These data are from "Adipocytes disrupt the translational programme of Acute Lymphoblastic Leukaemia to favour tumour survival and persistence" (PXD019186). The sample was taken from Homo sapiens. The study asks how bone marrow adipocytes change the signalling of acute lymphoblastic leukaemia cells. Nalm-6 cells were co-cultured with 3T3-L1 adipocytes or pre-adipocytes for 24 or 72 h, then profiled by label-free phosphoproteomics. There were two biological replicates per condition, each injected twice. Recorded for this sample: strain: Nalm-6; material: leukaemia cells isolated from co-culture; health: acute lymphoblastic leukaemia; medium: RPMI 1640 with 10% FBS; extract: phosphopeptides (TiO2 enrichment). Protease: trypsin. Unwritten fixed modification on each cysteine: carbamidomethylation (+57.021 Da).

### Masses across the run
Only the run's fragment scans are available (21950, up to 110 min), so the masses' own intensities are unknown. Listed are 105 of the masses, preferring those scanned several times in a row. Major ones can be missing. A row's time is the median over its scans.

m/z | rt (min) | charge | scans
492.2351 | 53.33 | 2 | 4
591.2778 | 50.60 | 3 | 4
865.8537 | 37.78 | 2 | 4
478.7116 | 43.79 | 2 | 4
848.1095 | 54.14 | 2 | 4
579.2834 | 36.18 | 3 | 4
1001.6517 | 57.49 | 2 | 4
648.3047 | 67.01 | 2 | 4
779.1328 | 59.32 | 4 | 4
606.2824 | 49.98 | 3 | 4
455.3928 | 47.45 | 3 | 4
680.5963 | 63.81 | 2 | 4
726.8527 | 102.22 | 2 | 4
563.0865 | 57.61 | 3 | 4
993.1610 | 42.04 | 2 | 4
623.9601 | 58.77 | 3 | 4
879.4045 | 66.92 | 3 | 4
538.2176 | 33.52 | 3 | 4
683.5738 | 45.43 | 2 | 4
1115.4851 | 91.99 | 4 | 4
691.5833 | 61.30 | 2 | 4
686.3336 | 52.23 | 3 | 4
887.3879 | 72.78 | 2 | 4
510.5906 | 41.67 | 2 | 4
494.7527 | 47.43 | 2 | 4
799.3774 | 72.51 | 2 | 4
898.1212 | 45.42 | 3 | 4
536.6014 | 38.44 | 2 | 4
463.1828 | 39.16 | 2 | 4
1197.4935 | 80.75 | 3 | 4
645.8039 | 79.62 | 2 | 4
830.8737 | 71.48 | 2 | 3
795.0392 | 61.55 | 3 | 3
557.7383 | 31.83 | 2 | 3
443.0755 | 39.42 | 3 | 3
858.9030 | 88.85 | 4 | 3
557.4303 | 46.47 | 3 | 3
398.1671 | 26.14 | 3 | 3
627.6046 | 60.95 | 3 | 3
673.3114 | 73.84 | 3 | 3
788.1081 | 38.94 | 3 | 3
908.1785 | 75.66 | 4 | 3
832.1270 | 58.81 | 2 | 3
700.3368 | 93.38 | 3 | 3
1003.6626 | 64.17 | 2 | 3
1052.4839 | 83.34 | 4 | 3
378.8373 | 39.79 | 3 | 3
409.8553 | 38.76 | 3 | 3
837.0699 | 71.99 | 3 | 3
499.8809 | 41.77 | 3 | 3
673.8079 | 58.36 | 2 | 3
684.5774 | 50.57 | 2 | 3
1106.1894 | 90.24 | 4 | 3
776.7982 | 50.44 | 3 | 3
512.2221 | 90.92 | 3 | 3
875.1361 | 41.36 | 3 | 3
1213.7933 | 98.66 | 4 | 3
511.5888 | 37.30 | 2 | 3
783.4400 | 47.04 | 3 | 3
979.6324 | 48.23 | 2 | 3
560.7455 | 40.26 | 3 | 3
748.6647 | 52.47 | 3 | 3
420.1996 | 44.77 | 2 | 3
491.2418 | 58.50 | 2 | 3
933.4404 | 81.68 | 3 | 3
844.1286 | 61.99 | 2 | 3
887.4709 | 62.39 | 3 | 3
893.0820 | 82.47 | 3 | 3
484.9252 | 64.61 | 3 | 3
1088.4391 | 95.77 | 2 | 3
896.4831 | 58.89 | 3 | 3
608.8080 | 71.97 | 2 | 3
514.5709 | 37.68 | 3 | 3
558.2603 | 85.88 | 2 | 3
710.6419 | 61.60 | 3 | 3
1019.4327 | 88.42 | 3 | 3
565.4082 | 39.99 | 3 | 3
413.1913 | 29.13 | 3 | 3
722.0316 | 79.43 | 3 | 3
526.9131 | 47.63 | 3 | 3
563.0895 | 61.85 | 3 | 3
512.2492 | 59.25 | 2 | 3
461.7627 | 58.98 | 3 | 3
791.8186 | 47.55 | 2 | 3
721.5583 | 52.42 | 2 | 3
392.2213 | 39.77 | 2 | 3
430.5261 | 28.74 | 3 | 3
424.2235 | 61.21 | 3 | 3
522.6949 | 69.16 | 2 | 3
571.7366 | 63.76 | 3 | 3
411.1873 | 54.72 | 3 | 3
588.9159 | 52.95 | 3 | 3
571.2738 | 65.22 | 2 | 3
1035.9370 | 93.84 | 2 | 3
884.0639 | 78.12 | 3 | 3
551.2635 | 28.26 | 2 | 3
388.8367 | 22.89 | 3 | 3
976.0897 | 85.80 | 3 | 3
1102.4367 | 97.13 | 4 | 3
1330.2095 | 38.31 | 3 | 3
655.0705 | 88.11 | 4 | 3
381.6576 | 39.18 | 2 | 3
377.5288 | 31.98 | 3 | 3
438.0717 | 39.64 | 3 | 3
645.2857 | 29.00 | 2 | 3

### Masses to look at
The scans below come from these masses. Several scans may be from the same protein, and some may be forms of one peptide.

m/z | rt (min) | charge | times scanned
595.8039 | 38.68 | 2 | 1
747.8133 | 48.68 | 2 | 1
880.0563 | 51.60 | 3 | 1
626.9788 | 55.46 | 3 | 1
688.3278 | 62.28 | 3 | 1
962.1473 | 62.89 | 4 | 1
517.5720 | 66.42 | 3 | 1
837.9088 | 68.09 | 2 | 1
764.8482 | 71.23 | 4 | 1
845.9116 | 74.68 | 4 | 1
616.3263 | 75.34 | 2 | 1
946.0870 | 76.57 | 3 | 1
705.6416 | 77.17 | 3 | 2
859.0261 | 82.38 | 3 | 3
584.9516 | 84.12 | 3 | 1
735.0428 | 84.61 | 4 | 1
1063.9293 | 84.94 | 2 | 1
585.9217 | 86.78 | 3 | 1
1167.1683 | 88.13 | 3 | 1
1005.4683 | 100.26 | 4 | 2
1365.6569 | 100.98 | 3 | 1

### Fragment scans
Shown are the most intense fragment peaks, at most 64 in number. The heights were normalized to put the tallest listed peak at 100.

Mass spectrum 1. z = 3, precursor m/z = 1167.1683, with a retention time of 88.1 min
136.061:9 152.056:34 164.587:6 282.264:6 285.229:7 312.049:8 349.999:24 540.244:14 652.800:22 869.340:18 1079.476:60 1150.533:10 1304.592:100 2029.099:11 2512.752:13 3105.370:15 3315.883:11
Possible peptides:
1. NGEAEVS(+79.97)PTAGAEAVSGGGSGTGATPGAPLCCTLCR, 35%
2. NGEAEVSPTAGAEAVS(+79.97)GGGSGTGATPGAPLCCTLCR, 5%
3. NGEAEVSPTAGAEAVSGGGS(+79.97)GTGATPGAPLCCTLCR, 5%
4. NGEAEVSPTAGAEAVSGGGSGTGAT(+79.97)PGAPLCCTLCR, 5%
5. something else, 50%
The fragments leave the site open.
Protein: Interferon regulatory factor 2-binding protein 1 (IRF2BP1, Q8IU81), if the peptide is right
Peaks accounted for (top candidate): 540.244 is y8^2, 652.800 is y11^2, 869.340 is y6, 1079.476 is y8, 1150.533 is y9, 1304.592 is y11

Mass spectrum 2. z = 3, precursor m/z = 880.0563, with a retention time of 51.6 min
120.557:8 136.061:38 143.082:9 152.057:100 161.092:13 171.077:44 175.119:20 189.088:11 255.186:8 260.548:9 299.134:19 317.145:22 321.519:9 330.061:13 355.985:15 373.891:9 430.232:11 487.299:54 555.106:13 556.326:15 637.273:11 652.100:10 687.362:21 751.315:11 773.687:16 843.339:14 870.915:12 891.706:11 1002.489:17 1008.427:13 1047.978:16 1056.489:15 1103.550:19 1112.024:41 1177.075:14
Possible peptides:
1. STQIENQHQGAQDTSDLMS(+79.97)PSKR, 90%
Protein: Integrator complex subunit 10 (INTS10, Q9NVR2)
Peaks accounted for: 161.092 is a2, 171.077 is b2-H2O, 175.119 is y1, 189.088 is b2, 299.134 is b3-H2O, 317.145 is b3, 430.232 is b4, 487.299 is y4, 556.326 is y5-H3PO4, 637.273 is y5-NH3, 687.362 is y6-H3PO4, 1002.489 is y9-H3PO4, 1103.550 is y10-H3PO4

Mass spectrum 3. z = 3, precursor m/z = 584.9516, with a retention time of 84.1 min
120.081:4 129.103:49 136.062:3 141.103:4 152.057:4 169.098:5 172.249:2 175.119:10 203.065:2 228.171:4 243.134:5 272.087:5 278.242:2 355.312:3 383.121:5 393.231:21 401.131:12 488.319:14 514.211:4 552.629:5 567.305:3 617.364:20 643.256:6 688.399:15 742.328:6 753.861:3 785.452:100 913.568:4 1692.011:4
Possible peptides:
1. SDS(+79.97)ELEVKPAESLLR, 90%
2. S(+79.97)DSELEVKPAESLLR, 5%
The fragments leave the site open.
Protein: Phosphatidate phosphatase LPIN2 (LPIN2, Q92539)
Peaks accounted for (top candidate): 141.103 is internal PA-CO, 169.098 is internal PA, 175.119 is y1, 203.065 is b2, 228.171 is internal VK, 243.134 is internal EL, 272.087 is b3-H3PO4, 393.231 is y7^2, 401.131 is b4-H3PO4, 488.319 is y4, 514.211 is b5-H3PO4, 617.364 is y5, 643.256 is b6-H3PO4, 688.399 is y6, 742.328 is b7-H3PO4, 785.452 is y7

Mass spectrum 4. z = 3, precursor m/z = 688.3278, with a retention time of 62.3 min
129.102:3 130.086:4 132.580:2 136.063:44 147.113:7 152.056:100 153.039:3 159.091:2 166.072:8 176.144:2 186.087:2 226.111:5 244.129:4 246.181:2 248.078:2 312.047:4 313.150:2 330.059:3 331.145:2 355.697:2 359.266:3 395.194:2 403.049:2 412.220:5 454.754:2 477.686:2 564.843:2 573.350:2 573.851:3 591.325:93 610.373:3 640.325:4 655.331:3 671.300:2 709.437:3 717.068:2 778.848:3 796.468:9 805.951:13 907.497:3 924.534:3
Possible peptides:
1. KDS(+79.97)VWGSGGGQQSVNHLVK, 85%
2. KDSVWGS(+79.97)GGGQQSVNHLVK, 15%
The fragments leave the site open.
Protein: Programmed cell death protein 4 (PDCD4, Q53EL6)
Peaks accounted for (top candidate): 129.102 is y1-H2O, 130.086 is y1-NH3, 147.113 is y1, 159.091 is Imm-W, 244.129 is b2, 246.181 is y2, 313.150 is b3-H3PO4, 359.266 is y3, 412.220 is b4-H3PO4, 477.686 is b9^2, 610.373 is y5, 709.437 is y6, 796.468 is y7, 907.497 is y8-NH3, 924.534 is y8

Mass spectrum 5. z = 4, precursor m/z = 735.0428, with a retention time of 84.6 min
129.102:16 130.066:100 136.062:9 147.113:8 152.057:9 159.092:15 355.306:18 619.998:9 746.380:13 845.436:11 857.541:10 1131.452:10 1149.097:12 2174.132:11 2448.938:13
Possible peptides:
1. KNTFTAWS(+79.97)DEES(+79.97)DYEIDDRDVNK, 10%
2. KNTFTAWS(+79.97)DEESDY(+79.97)EIDDRDVNK, 10%
3. KNT(+79.97)FTAWSDEES(+79.97)DYEIDDRDVNK, 10%
4. KNT(+79.97)FTAWSDEESDY(+79.97)EIDDRDVNK, 5%
5. something else, 65%
The fragments leave the site open.
Protein: La-related protein 1 (LARP1, Q6PKG0), if the peptide is right
Peaks accounted for (top candidate): 129.102 is y1-H2O, 147.113 is y1, 159.092 is Imm-W, 746.380 is y6, 1131.452 is b9

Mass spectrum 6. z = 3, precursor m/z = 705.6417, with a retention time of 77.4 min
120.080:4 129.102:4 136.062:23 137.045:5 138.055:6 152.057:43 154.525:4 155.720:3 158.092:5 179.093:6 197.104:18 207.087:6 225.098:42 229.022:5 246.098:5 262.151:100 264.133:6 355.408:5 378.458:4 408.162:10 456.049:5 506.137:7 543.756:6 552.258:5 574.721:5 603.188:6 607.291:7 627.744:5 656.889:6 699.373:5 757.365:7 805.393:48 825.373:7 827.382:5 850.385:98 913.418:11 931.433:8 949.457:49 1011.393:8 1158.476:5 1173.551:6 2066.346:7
Possible peptides:
1. HSS(+79.97)NPPLESHVGWVMDSR, 85%
2. HS(+79.97)SNPPLESHVGWVMDSR, 10%
The fragments leave the site open.
Protein: La-related protein 1 (LARP1, Q6PKG0)
Peaks accounted for (top candidate): 158.092 is y1-NH3, 197.104 is a2, 207.087 is b2-H2O, 225.098 is b2, 246.098 is y4-NH3^2, 262.151 is y2, 408.162 is b4-H3PO4, 506.137 is b4, 543.756 is y9^2, 574.721 is b10-H2O^2, 603.188 is b5, 607.291 is y5, 805.393 is y14^2, 850.385 is y7, 931.433 is b9-H3PO4, 949.457 is y8, 1011.393 is b9-H2O, 1173.551 is y10

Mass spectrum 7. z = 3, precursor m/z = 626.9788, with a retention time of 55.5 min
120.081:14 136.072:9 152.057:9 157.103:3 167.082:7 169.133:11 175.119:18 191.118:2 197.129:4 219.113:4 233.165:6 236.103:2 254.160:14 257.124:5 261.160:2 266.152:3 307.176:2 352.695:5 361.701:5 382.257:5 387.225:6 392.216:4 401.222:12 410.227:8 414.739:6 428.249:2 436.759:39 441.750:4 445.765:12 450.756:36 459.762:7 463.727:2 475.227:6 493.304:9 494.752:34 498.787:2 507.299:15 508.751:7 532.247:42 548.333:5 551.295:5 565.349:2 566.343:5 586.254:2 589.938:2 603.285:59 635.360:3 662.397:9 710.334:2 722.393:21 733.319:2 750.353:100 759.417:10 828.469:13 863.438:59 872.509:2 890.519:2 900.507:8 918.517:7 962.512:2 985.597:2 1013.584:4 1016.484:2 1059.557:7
Possible peptides:
1. RPKPSSS(+79.97)PVIFAGGQDR, 65%
2. RPKPSS(+79.97)SPVIFAGGQDR, 30%
The fragments leave the site open.
Protein: Poly(rC)-binding protein 2 (PCBP2, Q15366)
Peaks accounted for (top candidate): 120.081 is Imm-F, 169.133 is internal PV-CO, 175.119 is y1, 191.118 is internal FA-CO, 197.129 is internal PV, 219.113 is internal FA, 233.165 is internal IF-CO, 254.160 is b2, 261.160 is internal IF, 361.701 is b7-H3PO4^2, 382.257 is b3, 410.227 is b8-H3PO4^2, 459.762 is b9-H3PO4^2, 475.227 is y4, 508.751 is b9^2, 532.247 is y5, 548.333 is b5-H2O, 566.343 is b5, 586.254 is y6-NH3, 603.285 is y6, 635.360 is b6-H2O, 722.393 is b7-H3PO4, 750.353 is y7, 863.438 is y8, 918.517 is b9-H3PO4, 962.512 is y9, 1016.484 is b9, 1059.557 is y10

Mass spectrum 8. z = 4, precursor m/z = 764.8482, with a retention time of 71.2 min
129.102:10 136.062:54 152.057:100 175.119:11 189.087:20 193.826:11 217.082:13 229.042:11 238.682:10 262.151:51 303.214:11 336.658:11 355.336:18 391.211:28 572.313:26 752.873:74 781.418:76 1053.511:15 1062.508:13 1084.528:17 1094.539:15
Possible peptides: unknown

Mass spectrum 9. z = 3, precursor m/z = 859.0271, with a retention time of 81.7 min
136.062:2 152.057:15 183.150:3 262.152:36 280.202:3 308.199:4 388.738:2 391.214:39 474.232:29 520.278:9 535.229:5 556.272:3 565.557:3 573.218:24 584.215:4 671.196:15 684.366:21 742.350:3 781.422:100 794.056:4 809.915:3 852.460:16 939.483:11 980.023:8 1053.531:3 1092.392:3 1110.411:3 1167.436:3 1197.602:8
Possible peptides: unassigned

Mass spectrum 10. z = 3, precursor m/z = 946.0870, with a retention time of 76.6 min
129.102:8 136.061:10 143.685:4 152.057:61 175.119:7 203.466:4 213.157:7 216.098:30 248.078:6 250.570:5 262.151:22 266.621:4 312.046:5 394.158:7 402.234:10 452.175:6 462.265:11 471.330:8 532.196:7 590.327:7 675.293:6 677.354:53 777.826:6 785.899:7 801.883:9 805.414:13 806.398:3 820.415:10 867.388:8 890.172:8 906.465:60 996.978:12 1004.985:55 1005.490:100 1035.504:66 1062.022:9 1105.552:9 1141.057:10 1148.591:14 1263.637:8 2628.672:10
Possible peptides:
1. SQSSEGVSSLSSS(+79.97)PSNSLETQSQSLSR, 50%
2. SQSSEGVSSLSSSPS(+79.97)NSLETQSQSLSR, 10%
3. SQSSEGVSSLSSSPSNS(+79.97)LETQSQSLSR, 10%
4. something else, 30%
The fragments leave the site open.
Protein: Ubiquitin conjugation factor E4 B (UBE4B, O95155), if the peptide is right
Peaks accounted for (top candidate): 175.119 is y1, 216.098 is b2, 262.151 is y2, 462.265 is y4, 590.327 is y5, 675.293 is b7, 677.354 is y6, 801.883 is y15-H3PO4^2, 805.414 is y7, 906.465 is y8, 1035.504 is y9, 1148.591 is y10

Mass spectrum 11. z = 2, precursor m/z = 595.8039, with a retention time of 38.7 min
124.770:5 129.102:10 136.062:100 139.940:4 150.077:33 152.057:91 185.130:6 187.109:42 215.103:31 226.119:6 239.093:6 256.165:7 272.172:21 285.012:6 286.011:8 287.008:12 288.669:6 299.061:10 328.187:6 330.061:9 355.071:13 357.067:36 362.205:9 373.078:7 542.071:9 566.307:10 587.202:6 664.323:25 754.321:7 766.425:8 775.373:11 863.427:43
Possible peptides:
1. DVIAQSQSGTGK, 80%
2. something else, 20%
Protein: Eukaryotic initiation factor 4A-III (EIF4A3, P38919), if the peptide is right
Peaks accounted for: 129.102 is y1-H2O, 187.109 is a2, 215.103 is b2, 328.187 is b3, 362.205 is y4, 664.323 is y7, 863.427 is y9

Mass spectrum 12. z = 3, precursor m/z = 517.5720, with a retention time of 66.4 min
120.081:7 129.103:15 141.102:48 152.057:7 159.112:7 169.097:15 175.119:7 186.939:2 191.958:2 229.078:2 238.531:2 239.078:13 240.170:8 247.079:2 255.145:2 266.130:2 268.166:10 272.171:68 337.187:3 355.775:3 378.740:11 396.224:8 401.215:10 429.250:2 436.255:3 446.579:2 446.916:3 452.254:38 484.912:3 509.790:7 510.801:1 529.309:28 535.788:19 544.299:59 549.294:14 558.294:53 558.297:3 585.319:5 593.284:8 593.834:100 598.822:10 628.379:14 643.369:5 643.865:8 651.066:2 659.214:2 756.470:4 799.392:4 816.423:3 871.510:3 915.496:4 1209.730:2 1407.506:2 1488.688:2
Possible peptides:
1. S(+79.97)VVS(+79.97)FDKVKEPR, 99%
Protein: Scaffold attachment factor B1 (SAFB, Q15424)
Peaks accounted for: 120.081 is Imm-F, 169.097 is b2-H3PO4, 175.119 is y1, 239.078 is a2, 255.145 is y2-NH3, 268.166 is b3-H3PO4, 272.171 is y2, 378.740 is y6^2, 401.215 is y3, 436.255 is y7^2, 484.912 is precursor-H3PO4^3, 509.790 is y8^2, 529.309 is y4, 544.299 is y9-H3PO4^2, 593.284 is y9^2, 593.834 is y10-H3PO4^2, 628.379 is y5, 643.369 is y11-H3PO4^2, 756.470 is y6, 871.510 is y7

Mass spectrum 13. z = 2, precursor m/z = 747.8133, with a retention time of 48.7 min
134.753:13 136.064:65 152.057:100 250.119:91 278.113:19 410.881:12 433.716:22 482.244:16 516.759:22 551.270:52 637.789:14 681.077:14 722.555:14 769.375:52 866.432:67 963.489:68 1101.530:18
Possible peptides:
1. NYSS(+79.97)PPPCHLSR, 85%
2. something else, 15%
Protein: Transcriptional repressor NF-X1 (NFX1, Q12986)
Peaks accounted for: 250.119 is a2, 278.113 is b2, 433.716 is y7^2, 482.244 is y8^2, 516.759 is y9-H3PO4^2, 769.375 is y6, 866.432 is y7, 963.489 is y8

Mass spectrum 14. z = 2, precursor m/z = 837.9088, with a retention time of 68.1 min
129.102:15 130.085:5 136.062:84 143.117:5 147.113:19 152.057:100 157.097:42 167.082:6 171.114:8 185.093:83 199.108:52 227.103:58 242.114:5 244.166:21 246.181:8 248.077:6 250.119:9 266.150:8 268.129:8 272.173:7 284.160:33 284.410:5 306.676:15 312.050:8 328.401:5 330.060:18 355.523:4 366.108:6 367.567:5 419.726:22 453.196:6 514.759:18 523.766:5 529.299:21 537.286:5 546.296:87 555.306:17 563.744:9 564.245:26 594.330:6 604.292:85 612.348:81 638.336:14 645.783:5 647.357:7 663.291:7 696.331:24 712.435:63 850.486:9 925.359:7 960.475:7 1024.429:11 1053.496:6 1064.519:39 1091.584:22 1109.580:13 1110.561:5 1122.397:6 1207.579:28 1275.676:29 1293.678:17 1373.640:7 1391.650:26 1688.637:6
Possible peptides:
1. SPVPSPGSSS(+79.97)PQLQVK, 55%
2. SPVPSPGS(+79.97)SSPQLQVK, 20%
3. SPVPSPGSS(+79.97)SPQLQVK, 15%
The fragments leave the site open.
Protein: MICAL-like protein 1 (MICALL1, Q8N3F8)
Peaks accounted for (top candidate): 129.102 is y1-H2O, 130.085 is y1-NH3, 147.113 is y1, 157.097 is a2, 167.082 is b2-H2O, 185.093 is b2, 242.114 is internal SPG, 246.181 is y2, 266.150 is b3-H2O, 284.160 is b3, 555.306 is y11-H3PO4^2, 604.292 is y11^2, 696.331 is y13^2, 712.435 is y6, 1053.496 is y9, 1207.579 is y11, 1293.678 is y13-H3PO4, 1373.640 is y13-H2O, 1391.650 is y13

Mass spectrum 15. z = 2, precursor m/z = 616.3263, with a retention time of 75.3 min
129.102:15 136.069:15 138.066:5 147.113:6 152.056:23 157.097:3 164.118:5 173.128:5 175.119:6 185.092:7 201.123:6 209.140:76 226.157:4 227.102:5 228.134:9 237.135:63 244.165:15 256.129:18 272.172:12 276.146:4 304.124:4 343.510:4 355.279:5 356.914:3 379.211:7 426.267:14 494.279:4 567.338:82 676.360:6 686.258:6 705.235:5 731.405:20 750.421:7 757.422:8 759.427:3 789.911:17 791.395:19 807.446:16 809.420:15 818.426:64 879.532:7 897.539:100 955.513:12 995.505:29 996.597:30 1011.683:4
Possible peptides:
1. HVSGITLLS(+79.97)PK, 95%
Protein: Cilia- and flagella-associated protein 97 (CFAP97, Q9P2B7)
Peaks accounted for: 129.102 is y1-H2O, 147.113 is y1, 209.140 is a2, 226.157 is y2-H2O, 237.135 is b2, 244.165 is y2, 426.267 is y4-H3PO4, 494.279 is b5, 567.338 is precursor-H3PO4^2, 897.539 is y9-H3PO4, 995.505 is y9, 996.597 is y10-H3PO4

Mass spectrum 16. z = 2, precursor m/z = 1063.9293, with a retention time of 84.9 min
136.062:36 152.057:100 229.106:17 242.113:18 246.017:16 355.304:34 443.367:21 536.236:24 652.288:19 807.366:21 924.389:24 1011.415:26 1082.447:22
Possible peptides:
1. S(+79.97)ATLSSTESTASEMQEEMK, 20%
2. SATLSS(+79.97)TESTASEMQEEMK, 15%
3. SAT(+79.97)LSSTESTASEMQEEMK, 15%
4. SATLS(+79.97)STESTASEMQEEMK, 15%
5. something else, 35%
The fragments leave the site open.
Protein: A-kinase anchor protein 12 (AKAP12, Q02952), if the peptide is right
Peaks accounted for (top candidate): 242.113 is b3-H3PO4, 536.236 is y4, 924.389 is y7, 1011.415 is y8, 1082.447 is y9

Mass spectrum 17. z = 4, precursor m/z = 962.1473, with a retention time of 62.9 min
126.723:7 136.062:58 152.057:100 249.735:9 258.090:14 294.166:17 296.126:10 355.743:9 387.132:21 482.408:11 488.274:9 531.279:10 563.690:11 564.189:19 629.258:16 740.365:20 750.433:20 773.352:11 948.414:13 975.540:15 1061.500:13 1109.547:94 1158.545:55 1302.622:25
Possible peptides:
1. RHS(+79.97)S(+79.97)VSDSQPCEPPSVGTEYSQGAS(+79.97)PQPQHQLK, 20%
2. RHS(+79.97)SVSDS(+79.97)QPCEPPSVGTEYSQGAS(+79.97)PQPQHQLK, 5%
3. something else, 75%
The fragments leave the site open.
Protein: Homeobox protein cut-like 1 (CUX1, P39880), if the peptide is right
Peaks accounted for (top candidate): 258.090 is internal PC, 294.166 is b2, 387.132 is internal PCE, 488.274 is y8^2, 563.690 is b9-H2O^2, 564.189 is b9-NH3^2, 629.258 is b5-H3PO4, 750.433 is y6, 975.540 is y8, 1061.500 is y19^2, 1109.547 is y21-H3PO4^2, 1158.545 is y21^2, 1302.622 is y24-H3PO4^2

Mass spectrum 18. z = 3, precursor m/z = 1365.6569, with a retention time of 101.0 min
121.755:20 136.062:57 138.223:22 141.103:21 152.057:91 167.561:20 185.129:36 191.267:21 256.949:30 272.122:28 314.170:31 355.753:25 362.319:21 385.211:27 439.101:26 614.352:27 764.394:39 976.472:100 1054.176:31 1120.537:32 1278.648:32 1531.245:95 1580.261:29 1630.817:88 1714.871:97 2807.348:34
Possible peptides:
1. LAEAPSPAPTPSPTPVEDLGPQTSTSPGRLS(+79.97)PDFAEELR, 15%
2. LAEAPSPAPTPSPTPVEDLGPQTSTS(+79.97)PGRLSPDFAEELR, 10%
3. LAEAPSPAPTPS(+79.97)PTPVEDLGPQTSTSPGRLSPDFAEELR, 10%
4. LAEAPSPAPTPSPT(+79.97)PVEDLGPQTSTSPGRLSPDFAEELR, 5%
5. something else, 60%
The fragments leave the site open.
Protein: a variant or close relative of Protein scribble homolog (SCRIB, Q14160), if the peptide is right
Peaks accounted for (top candidate): 185.129 is b2, 272.122 is internal AEA, 314.170 is b3, 385.211 is b4, 764.394 is y6, 976.472 is y8, 1630.817 is y31-H3PO4^2, 1714.871 is y33-H3PO4^2

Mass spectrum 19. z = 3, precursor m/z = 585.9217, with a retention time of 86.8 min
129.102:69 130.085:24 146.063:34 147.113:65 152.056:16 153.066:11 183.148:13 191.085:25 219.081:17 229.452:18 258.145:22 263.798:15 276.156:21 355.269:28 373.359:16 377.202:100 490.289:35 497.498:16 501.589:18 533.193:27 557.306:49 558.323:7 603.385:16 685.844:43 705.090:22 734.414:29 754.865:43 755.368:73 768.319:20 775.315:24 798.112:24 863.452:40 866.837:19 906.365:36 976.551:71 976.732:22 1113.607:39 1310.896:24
Possible peptides: no reliable match

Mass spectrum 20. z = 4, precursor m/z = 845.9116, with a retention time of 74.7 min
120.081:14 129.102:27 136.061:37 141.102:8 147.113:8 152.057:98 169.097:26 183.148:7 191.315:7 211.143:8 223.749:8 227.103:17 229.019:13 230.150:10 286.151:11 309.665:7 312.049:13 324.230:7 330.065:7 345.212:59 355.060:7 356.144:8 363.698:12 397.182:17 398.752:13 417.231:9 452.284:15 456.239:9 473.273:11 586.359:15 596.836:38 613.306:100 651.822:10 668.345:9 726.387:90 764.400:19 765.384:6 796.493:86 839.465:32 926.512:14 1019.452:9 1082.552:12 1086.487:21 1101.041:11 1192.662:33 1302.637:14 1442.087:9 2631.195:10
Possible peptides:
1. RGAAAADLLSSS(+79.97)PESQHGGTQSPGGGQPLLQPTK, 60%
2. RGAAAADLLSS(+79.97)SPESQHGGTQSPGGGQPLLQPTK, 15%
3. RGAAAADLLSSSPESQHGGTQS(+79.97)PGGGQPLLQPTK, 10%
4. something else, 15%
The fragments leave the site open.
Protein: Tyrosine-protein phosphatase non-receptor type 23 (PTPN23, Q9H3S7)
Peaks accounted for (top candidate): 129.102 is y1-H2O, 147.113 is y1, 183.148 is internal PL-CO, 211.143 is internal PL, 227.103 is internal PE, 230.150 is y2-H2O, 324.230 is internal PLL, 345.212 is y3, 363.698 is b8^2, 397.182 is internal PGGGQ, 398.752 is y7^2, 452.284 is internal QPLL, 456.239 is y4-NH3, 473.273 is y4, 586.359 is y5, 596.836 is y12^2, 613.306 is b7, 726.387 is b8, 796.493 is y7, 839.465 is b9, 926.512 is b10, 1082.552 is b12-H3PO4, 1086.487 is b22-NH3^2, 1101.041 is y22^2, 1192.662 is y12

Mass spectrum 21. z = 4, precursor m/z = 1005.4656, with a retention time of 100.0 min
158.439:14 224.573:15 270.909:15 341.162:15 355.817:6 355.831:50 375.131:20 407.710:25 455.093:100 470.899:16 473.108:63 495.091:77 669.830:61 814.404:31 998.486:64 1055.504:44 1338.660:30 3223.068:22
Possible peptides:
1. QSHFPETLGPPSASS(+79.97)PESPVLAASPEPWGPSPAASPESR, 15%
2. QSHFPETLGPPSASSPESPVLAAS(+79.97)PEPWGPSPAASPESR, 15%
3. QSHFPETLGPPSASSPES(+79.97)PVLAASPEPWGPSPAASPESR, 15%
4. QS(+79.97)HFPETLGPPSASSPESPVLAASPEPWGPSPAASPESR, 5%
5. something else, 50%
The fragments leave the site open.
Protein: Chromosome alignment-maintaining phosphoprotein 1 (CHAMP1, Q96JM3), if the peptide is right
Peaks accounted for (top candidate): 341.162 is internal PWG, 407.710 is y8^2, 669.830 is y13^2, 814.404 is y8, 998.486 is y10, 1055.504 is y11, 1338.660 is y13

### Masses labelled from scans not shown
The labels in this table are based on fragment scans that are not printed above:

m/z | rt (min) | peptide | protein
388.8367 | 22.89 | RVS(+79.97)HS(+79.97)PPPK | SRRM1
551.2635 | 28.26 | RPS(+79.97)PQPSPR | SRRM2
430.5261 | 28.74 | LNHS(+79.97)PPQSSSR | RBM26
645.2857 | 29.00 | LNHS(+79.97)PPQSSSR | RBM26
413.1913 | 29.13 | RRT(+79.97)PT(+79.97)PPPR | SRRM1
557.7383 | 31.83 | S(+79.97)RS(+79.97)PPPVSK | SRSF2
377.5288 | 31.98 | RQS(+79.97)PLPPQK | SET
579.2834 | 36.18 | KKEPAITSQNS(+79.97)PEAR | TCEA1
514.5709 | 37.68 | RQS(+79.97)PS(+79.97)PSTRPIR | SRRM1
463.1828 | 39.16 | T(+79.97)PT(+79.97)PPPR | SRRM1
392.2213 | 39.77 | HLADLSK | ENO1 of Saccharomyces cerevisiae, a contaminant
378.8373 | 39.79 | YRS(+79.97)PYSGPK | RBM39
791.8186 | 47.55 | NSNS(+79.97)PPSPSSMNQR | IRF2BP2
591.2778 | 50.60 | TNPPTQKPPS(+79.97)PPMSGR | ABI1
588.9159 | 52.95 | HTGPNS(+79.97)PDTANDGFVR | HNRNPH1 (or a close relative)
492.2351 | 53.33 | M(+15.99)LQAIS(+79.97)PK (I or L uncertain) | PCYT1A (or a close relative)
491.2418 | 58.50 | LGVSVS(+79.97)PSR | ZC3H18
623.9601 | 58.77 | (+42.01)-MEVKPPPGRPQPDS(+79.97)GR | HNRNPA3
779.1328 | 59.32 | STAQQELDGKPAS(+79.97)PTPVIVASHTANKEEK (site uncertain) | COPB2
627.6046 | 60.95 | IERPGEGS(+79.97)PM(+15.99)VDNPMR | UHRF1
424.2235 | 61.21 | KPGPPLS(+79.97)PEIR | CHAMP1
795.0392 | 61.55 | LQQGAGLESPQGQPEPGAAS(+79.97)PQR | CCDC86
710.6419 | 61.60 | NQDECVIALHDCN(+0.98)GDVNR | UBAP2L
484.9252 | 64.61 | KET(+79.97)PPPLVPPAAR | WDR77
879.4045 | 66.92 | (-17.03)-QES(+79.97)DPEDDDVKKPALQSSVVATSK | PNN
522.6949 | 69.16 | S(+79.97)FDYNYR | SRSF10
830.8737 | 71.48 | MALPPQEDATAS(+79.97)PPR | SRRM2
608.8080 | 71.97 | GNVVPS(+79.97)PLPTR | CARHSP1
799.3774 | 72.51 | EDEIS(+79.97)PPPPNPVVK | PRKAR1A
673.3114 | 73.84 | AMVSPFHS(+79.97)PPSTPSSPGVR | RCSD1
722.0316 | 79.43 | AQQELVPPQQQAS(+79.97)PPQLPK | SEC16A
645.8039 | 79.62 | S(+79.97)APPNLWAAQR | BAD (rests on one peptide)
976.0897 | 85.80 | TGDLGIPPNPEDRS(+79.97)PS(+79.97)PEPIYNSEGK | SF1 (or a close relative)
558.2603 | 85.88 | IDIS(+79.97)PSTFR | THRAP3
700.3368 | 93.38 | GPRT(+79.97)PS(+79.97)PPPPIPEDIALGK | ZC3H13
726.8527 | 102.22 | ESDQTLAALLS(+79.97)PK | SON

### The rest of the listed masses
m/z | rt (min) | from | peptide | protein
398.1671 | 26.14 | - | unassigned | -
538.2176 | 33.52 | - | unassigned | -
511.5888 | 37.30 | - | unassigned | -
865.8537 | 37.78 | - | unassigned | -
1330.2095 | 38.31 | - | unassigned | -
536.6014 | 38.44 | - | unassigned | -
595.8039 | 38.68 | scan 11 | DVIAQSQSGTGK (uncertain) | EIF4A3, if the peptide is right
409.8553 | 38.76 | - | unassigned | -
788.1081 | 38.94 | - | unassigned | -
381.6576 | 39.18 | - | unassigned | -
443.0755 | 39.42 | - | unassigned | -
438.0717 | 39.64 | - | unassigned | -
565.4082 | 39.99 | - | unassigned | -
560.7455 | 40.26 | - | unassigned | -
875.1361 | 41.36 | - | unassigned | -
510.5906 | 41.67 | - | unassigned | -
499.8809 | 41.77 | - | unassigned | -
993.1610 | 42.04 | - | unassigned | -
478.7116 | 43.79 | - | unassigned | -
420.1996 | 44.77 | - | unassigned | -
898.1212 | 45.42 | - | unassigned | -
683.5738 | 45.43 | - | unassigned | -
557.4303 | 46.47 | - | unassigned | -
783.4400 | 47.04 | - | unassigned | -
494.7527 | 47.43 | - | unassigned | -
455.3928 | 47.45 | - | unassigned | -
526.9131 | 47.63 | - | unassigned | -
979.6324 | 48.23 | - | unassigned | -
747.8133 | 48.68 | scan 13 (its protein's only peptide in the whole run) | NYSS(+79.97)PPPCHLSR | NFX1 (rests on one peptide)
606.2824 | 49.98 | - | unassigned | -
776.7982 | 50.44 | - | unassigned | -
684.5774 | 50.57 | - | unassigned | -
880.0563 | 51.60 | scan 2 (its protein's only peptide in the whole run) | STQIENQHQGAQDTSDLMS(+79.97)PSKR | INTS10 (rests on one peptide)
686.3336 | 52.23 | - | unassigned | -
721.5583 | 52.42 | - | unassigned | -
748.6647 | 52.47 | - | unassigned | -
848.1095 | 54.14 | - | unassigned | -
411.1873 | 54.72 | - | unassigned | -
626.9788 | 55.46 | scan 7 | RPKPSSS(+79.97)PVIFAGGQDR (site uncertain) | PCBP2
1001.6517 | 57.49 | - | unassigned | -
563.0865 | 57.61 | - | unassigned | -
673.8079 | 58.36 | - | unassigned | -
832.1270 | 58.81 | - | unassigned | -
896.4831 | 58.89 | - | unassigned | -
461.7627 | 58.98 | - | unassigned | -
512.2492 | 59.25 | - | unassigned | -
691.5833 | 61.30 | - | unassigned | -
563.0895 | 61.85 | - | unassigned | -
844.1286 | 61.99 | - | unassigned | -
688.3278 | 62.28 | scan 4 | KDS(+79.97)VWGSGGGQQSVNHLVK (site uncertain) | PDCD4
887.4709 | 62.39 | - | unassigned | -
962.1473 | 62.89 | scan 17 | RHS(+79.97)S(+79.97)VSDSQPCEPPSVGTEYSQGAS(+79.97)PQPQHQLK (only a guess) | CUX1, if the peptide is right
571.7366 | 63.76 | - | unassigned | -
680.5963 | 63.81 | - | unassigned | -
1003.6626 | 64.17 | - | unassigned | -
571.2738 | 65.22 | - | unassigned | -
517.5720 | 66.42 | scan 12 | S(+79.97)VVS(+79.97)FDKVKEPR | SAFB
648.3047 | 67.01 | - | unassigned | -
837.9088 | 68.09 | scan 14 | SPVPSPGSSS(+79.97)PQLQVK (site uncertain) | MICALL1
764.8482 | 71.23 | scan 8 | unassigned | -
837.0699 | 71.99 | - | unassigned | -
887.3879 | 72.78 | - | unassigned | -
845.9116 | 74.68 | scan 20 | RGAAAADLLSSS(+79.97)PESQHGGTQSPGGGQPLLQPTK (site uncertain) | PTPN23
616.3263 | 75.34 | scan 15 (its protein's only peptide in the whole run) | HVSGITLLS(+79.97)PK | CFAP97 (rests on one peptide)
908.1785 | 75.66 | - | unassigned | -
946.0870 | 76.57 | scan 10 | SQSSEGVSSLSSS(+79.97)PSNSLETQSQSLSR (uncertain) | UBE4B, if the peptide is right
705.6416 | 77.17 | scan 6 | HSS(+79.97)NPPLESHVGWVMDSR (site uncertain) | LARP1
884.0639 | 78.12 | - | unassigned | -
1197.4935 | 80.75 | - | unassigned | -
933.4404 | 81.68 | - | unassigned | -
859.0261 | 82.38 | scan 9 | unassigned | -
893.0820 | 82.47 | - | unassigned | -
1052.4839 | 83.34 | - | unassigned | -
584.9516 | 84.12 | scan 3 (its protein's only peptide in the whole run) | SDS(+79.97)ELEVKPAESLLR (site uncertain) | LPIN2 (rests on one peptide)
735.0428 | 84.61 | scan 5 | KNTFTAWS(+79.97)DEES(+79.97)DYEIDDRDVNK (only a guess) | LARP1, if the peptide is right
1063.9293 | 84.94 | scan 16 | S(+79.97)ATLSSTESTASEMQEEMK (only a guess) | AKAP12, if the peptide is right
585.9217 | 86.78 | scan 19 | unassigned | -
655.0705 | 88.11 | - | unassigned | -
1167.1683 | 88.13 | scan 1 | NGEAEVS(+79.97)PTAGAEAVSGGGSGTGATPGAPLCCTLCR (only a guess) | IRF2BP1, if the peptide is right
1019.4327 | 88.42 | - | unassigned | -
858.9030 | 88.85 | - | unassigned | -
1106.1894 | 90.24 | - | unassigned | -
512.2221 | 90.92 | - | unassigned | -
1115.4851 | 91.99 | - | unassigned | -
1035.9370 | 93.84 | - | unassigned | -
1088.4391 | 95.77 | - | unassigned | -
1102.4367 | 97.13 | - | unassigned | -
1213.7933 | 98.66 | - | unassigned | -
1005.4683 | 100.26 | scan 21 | QSHFPETLGPPSASS(+79.97)PESPVLAASPEPWGPSPAASPESR (only a guess) | CHAMP1, if the peptide is right
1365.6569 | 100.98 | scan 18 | LAEAPSPAPTPSPTPVEDLGPQTSTSPGRLS(+79.97)PDFAEELR (only a guess) | a variant or close relative of SCRIB, if the peptide is right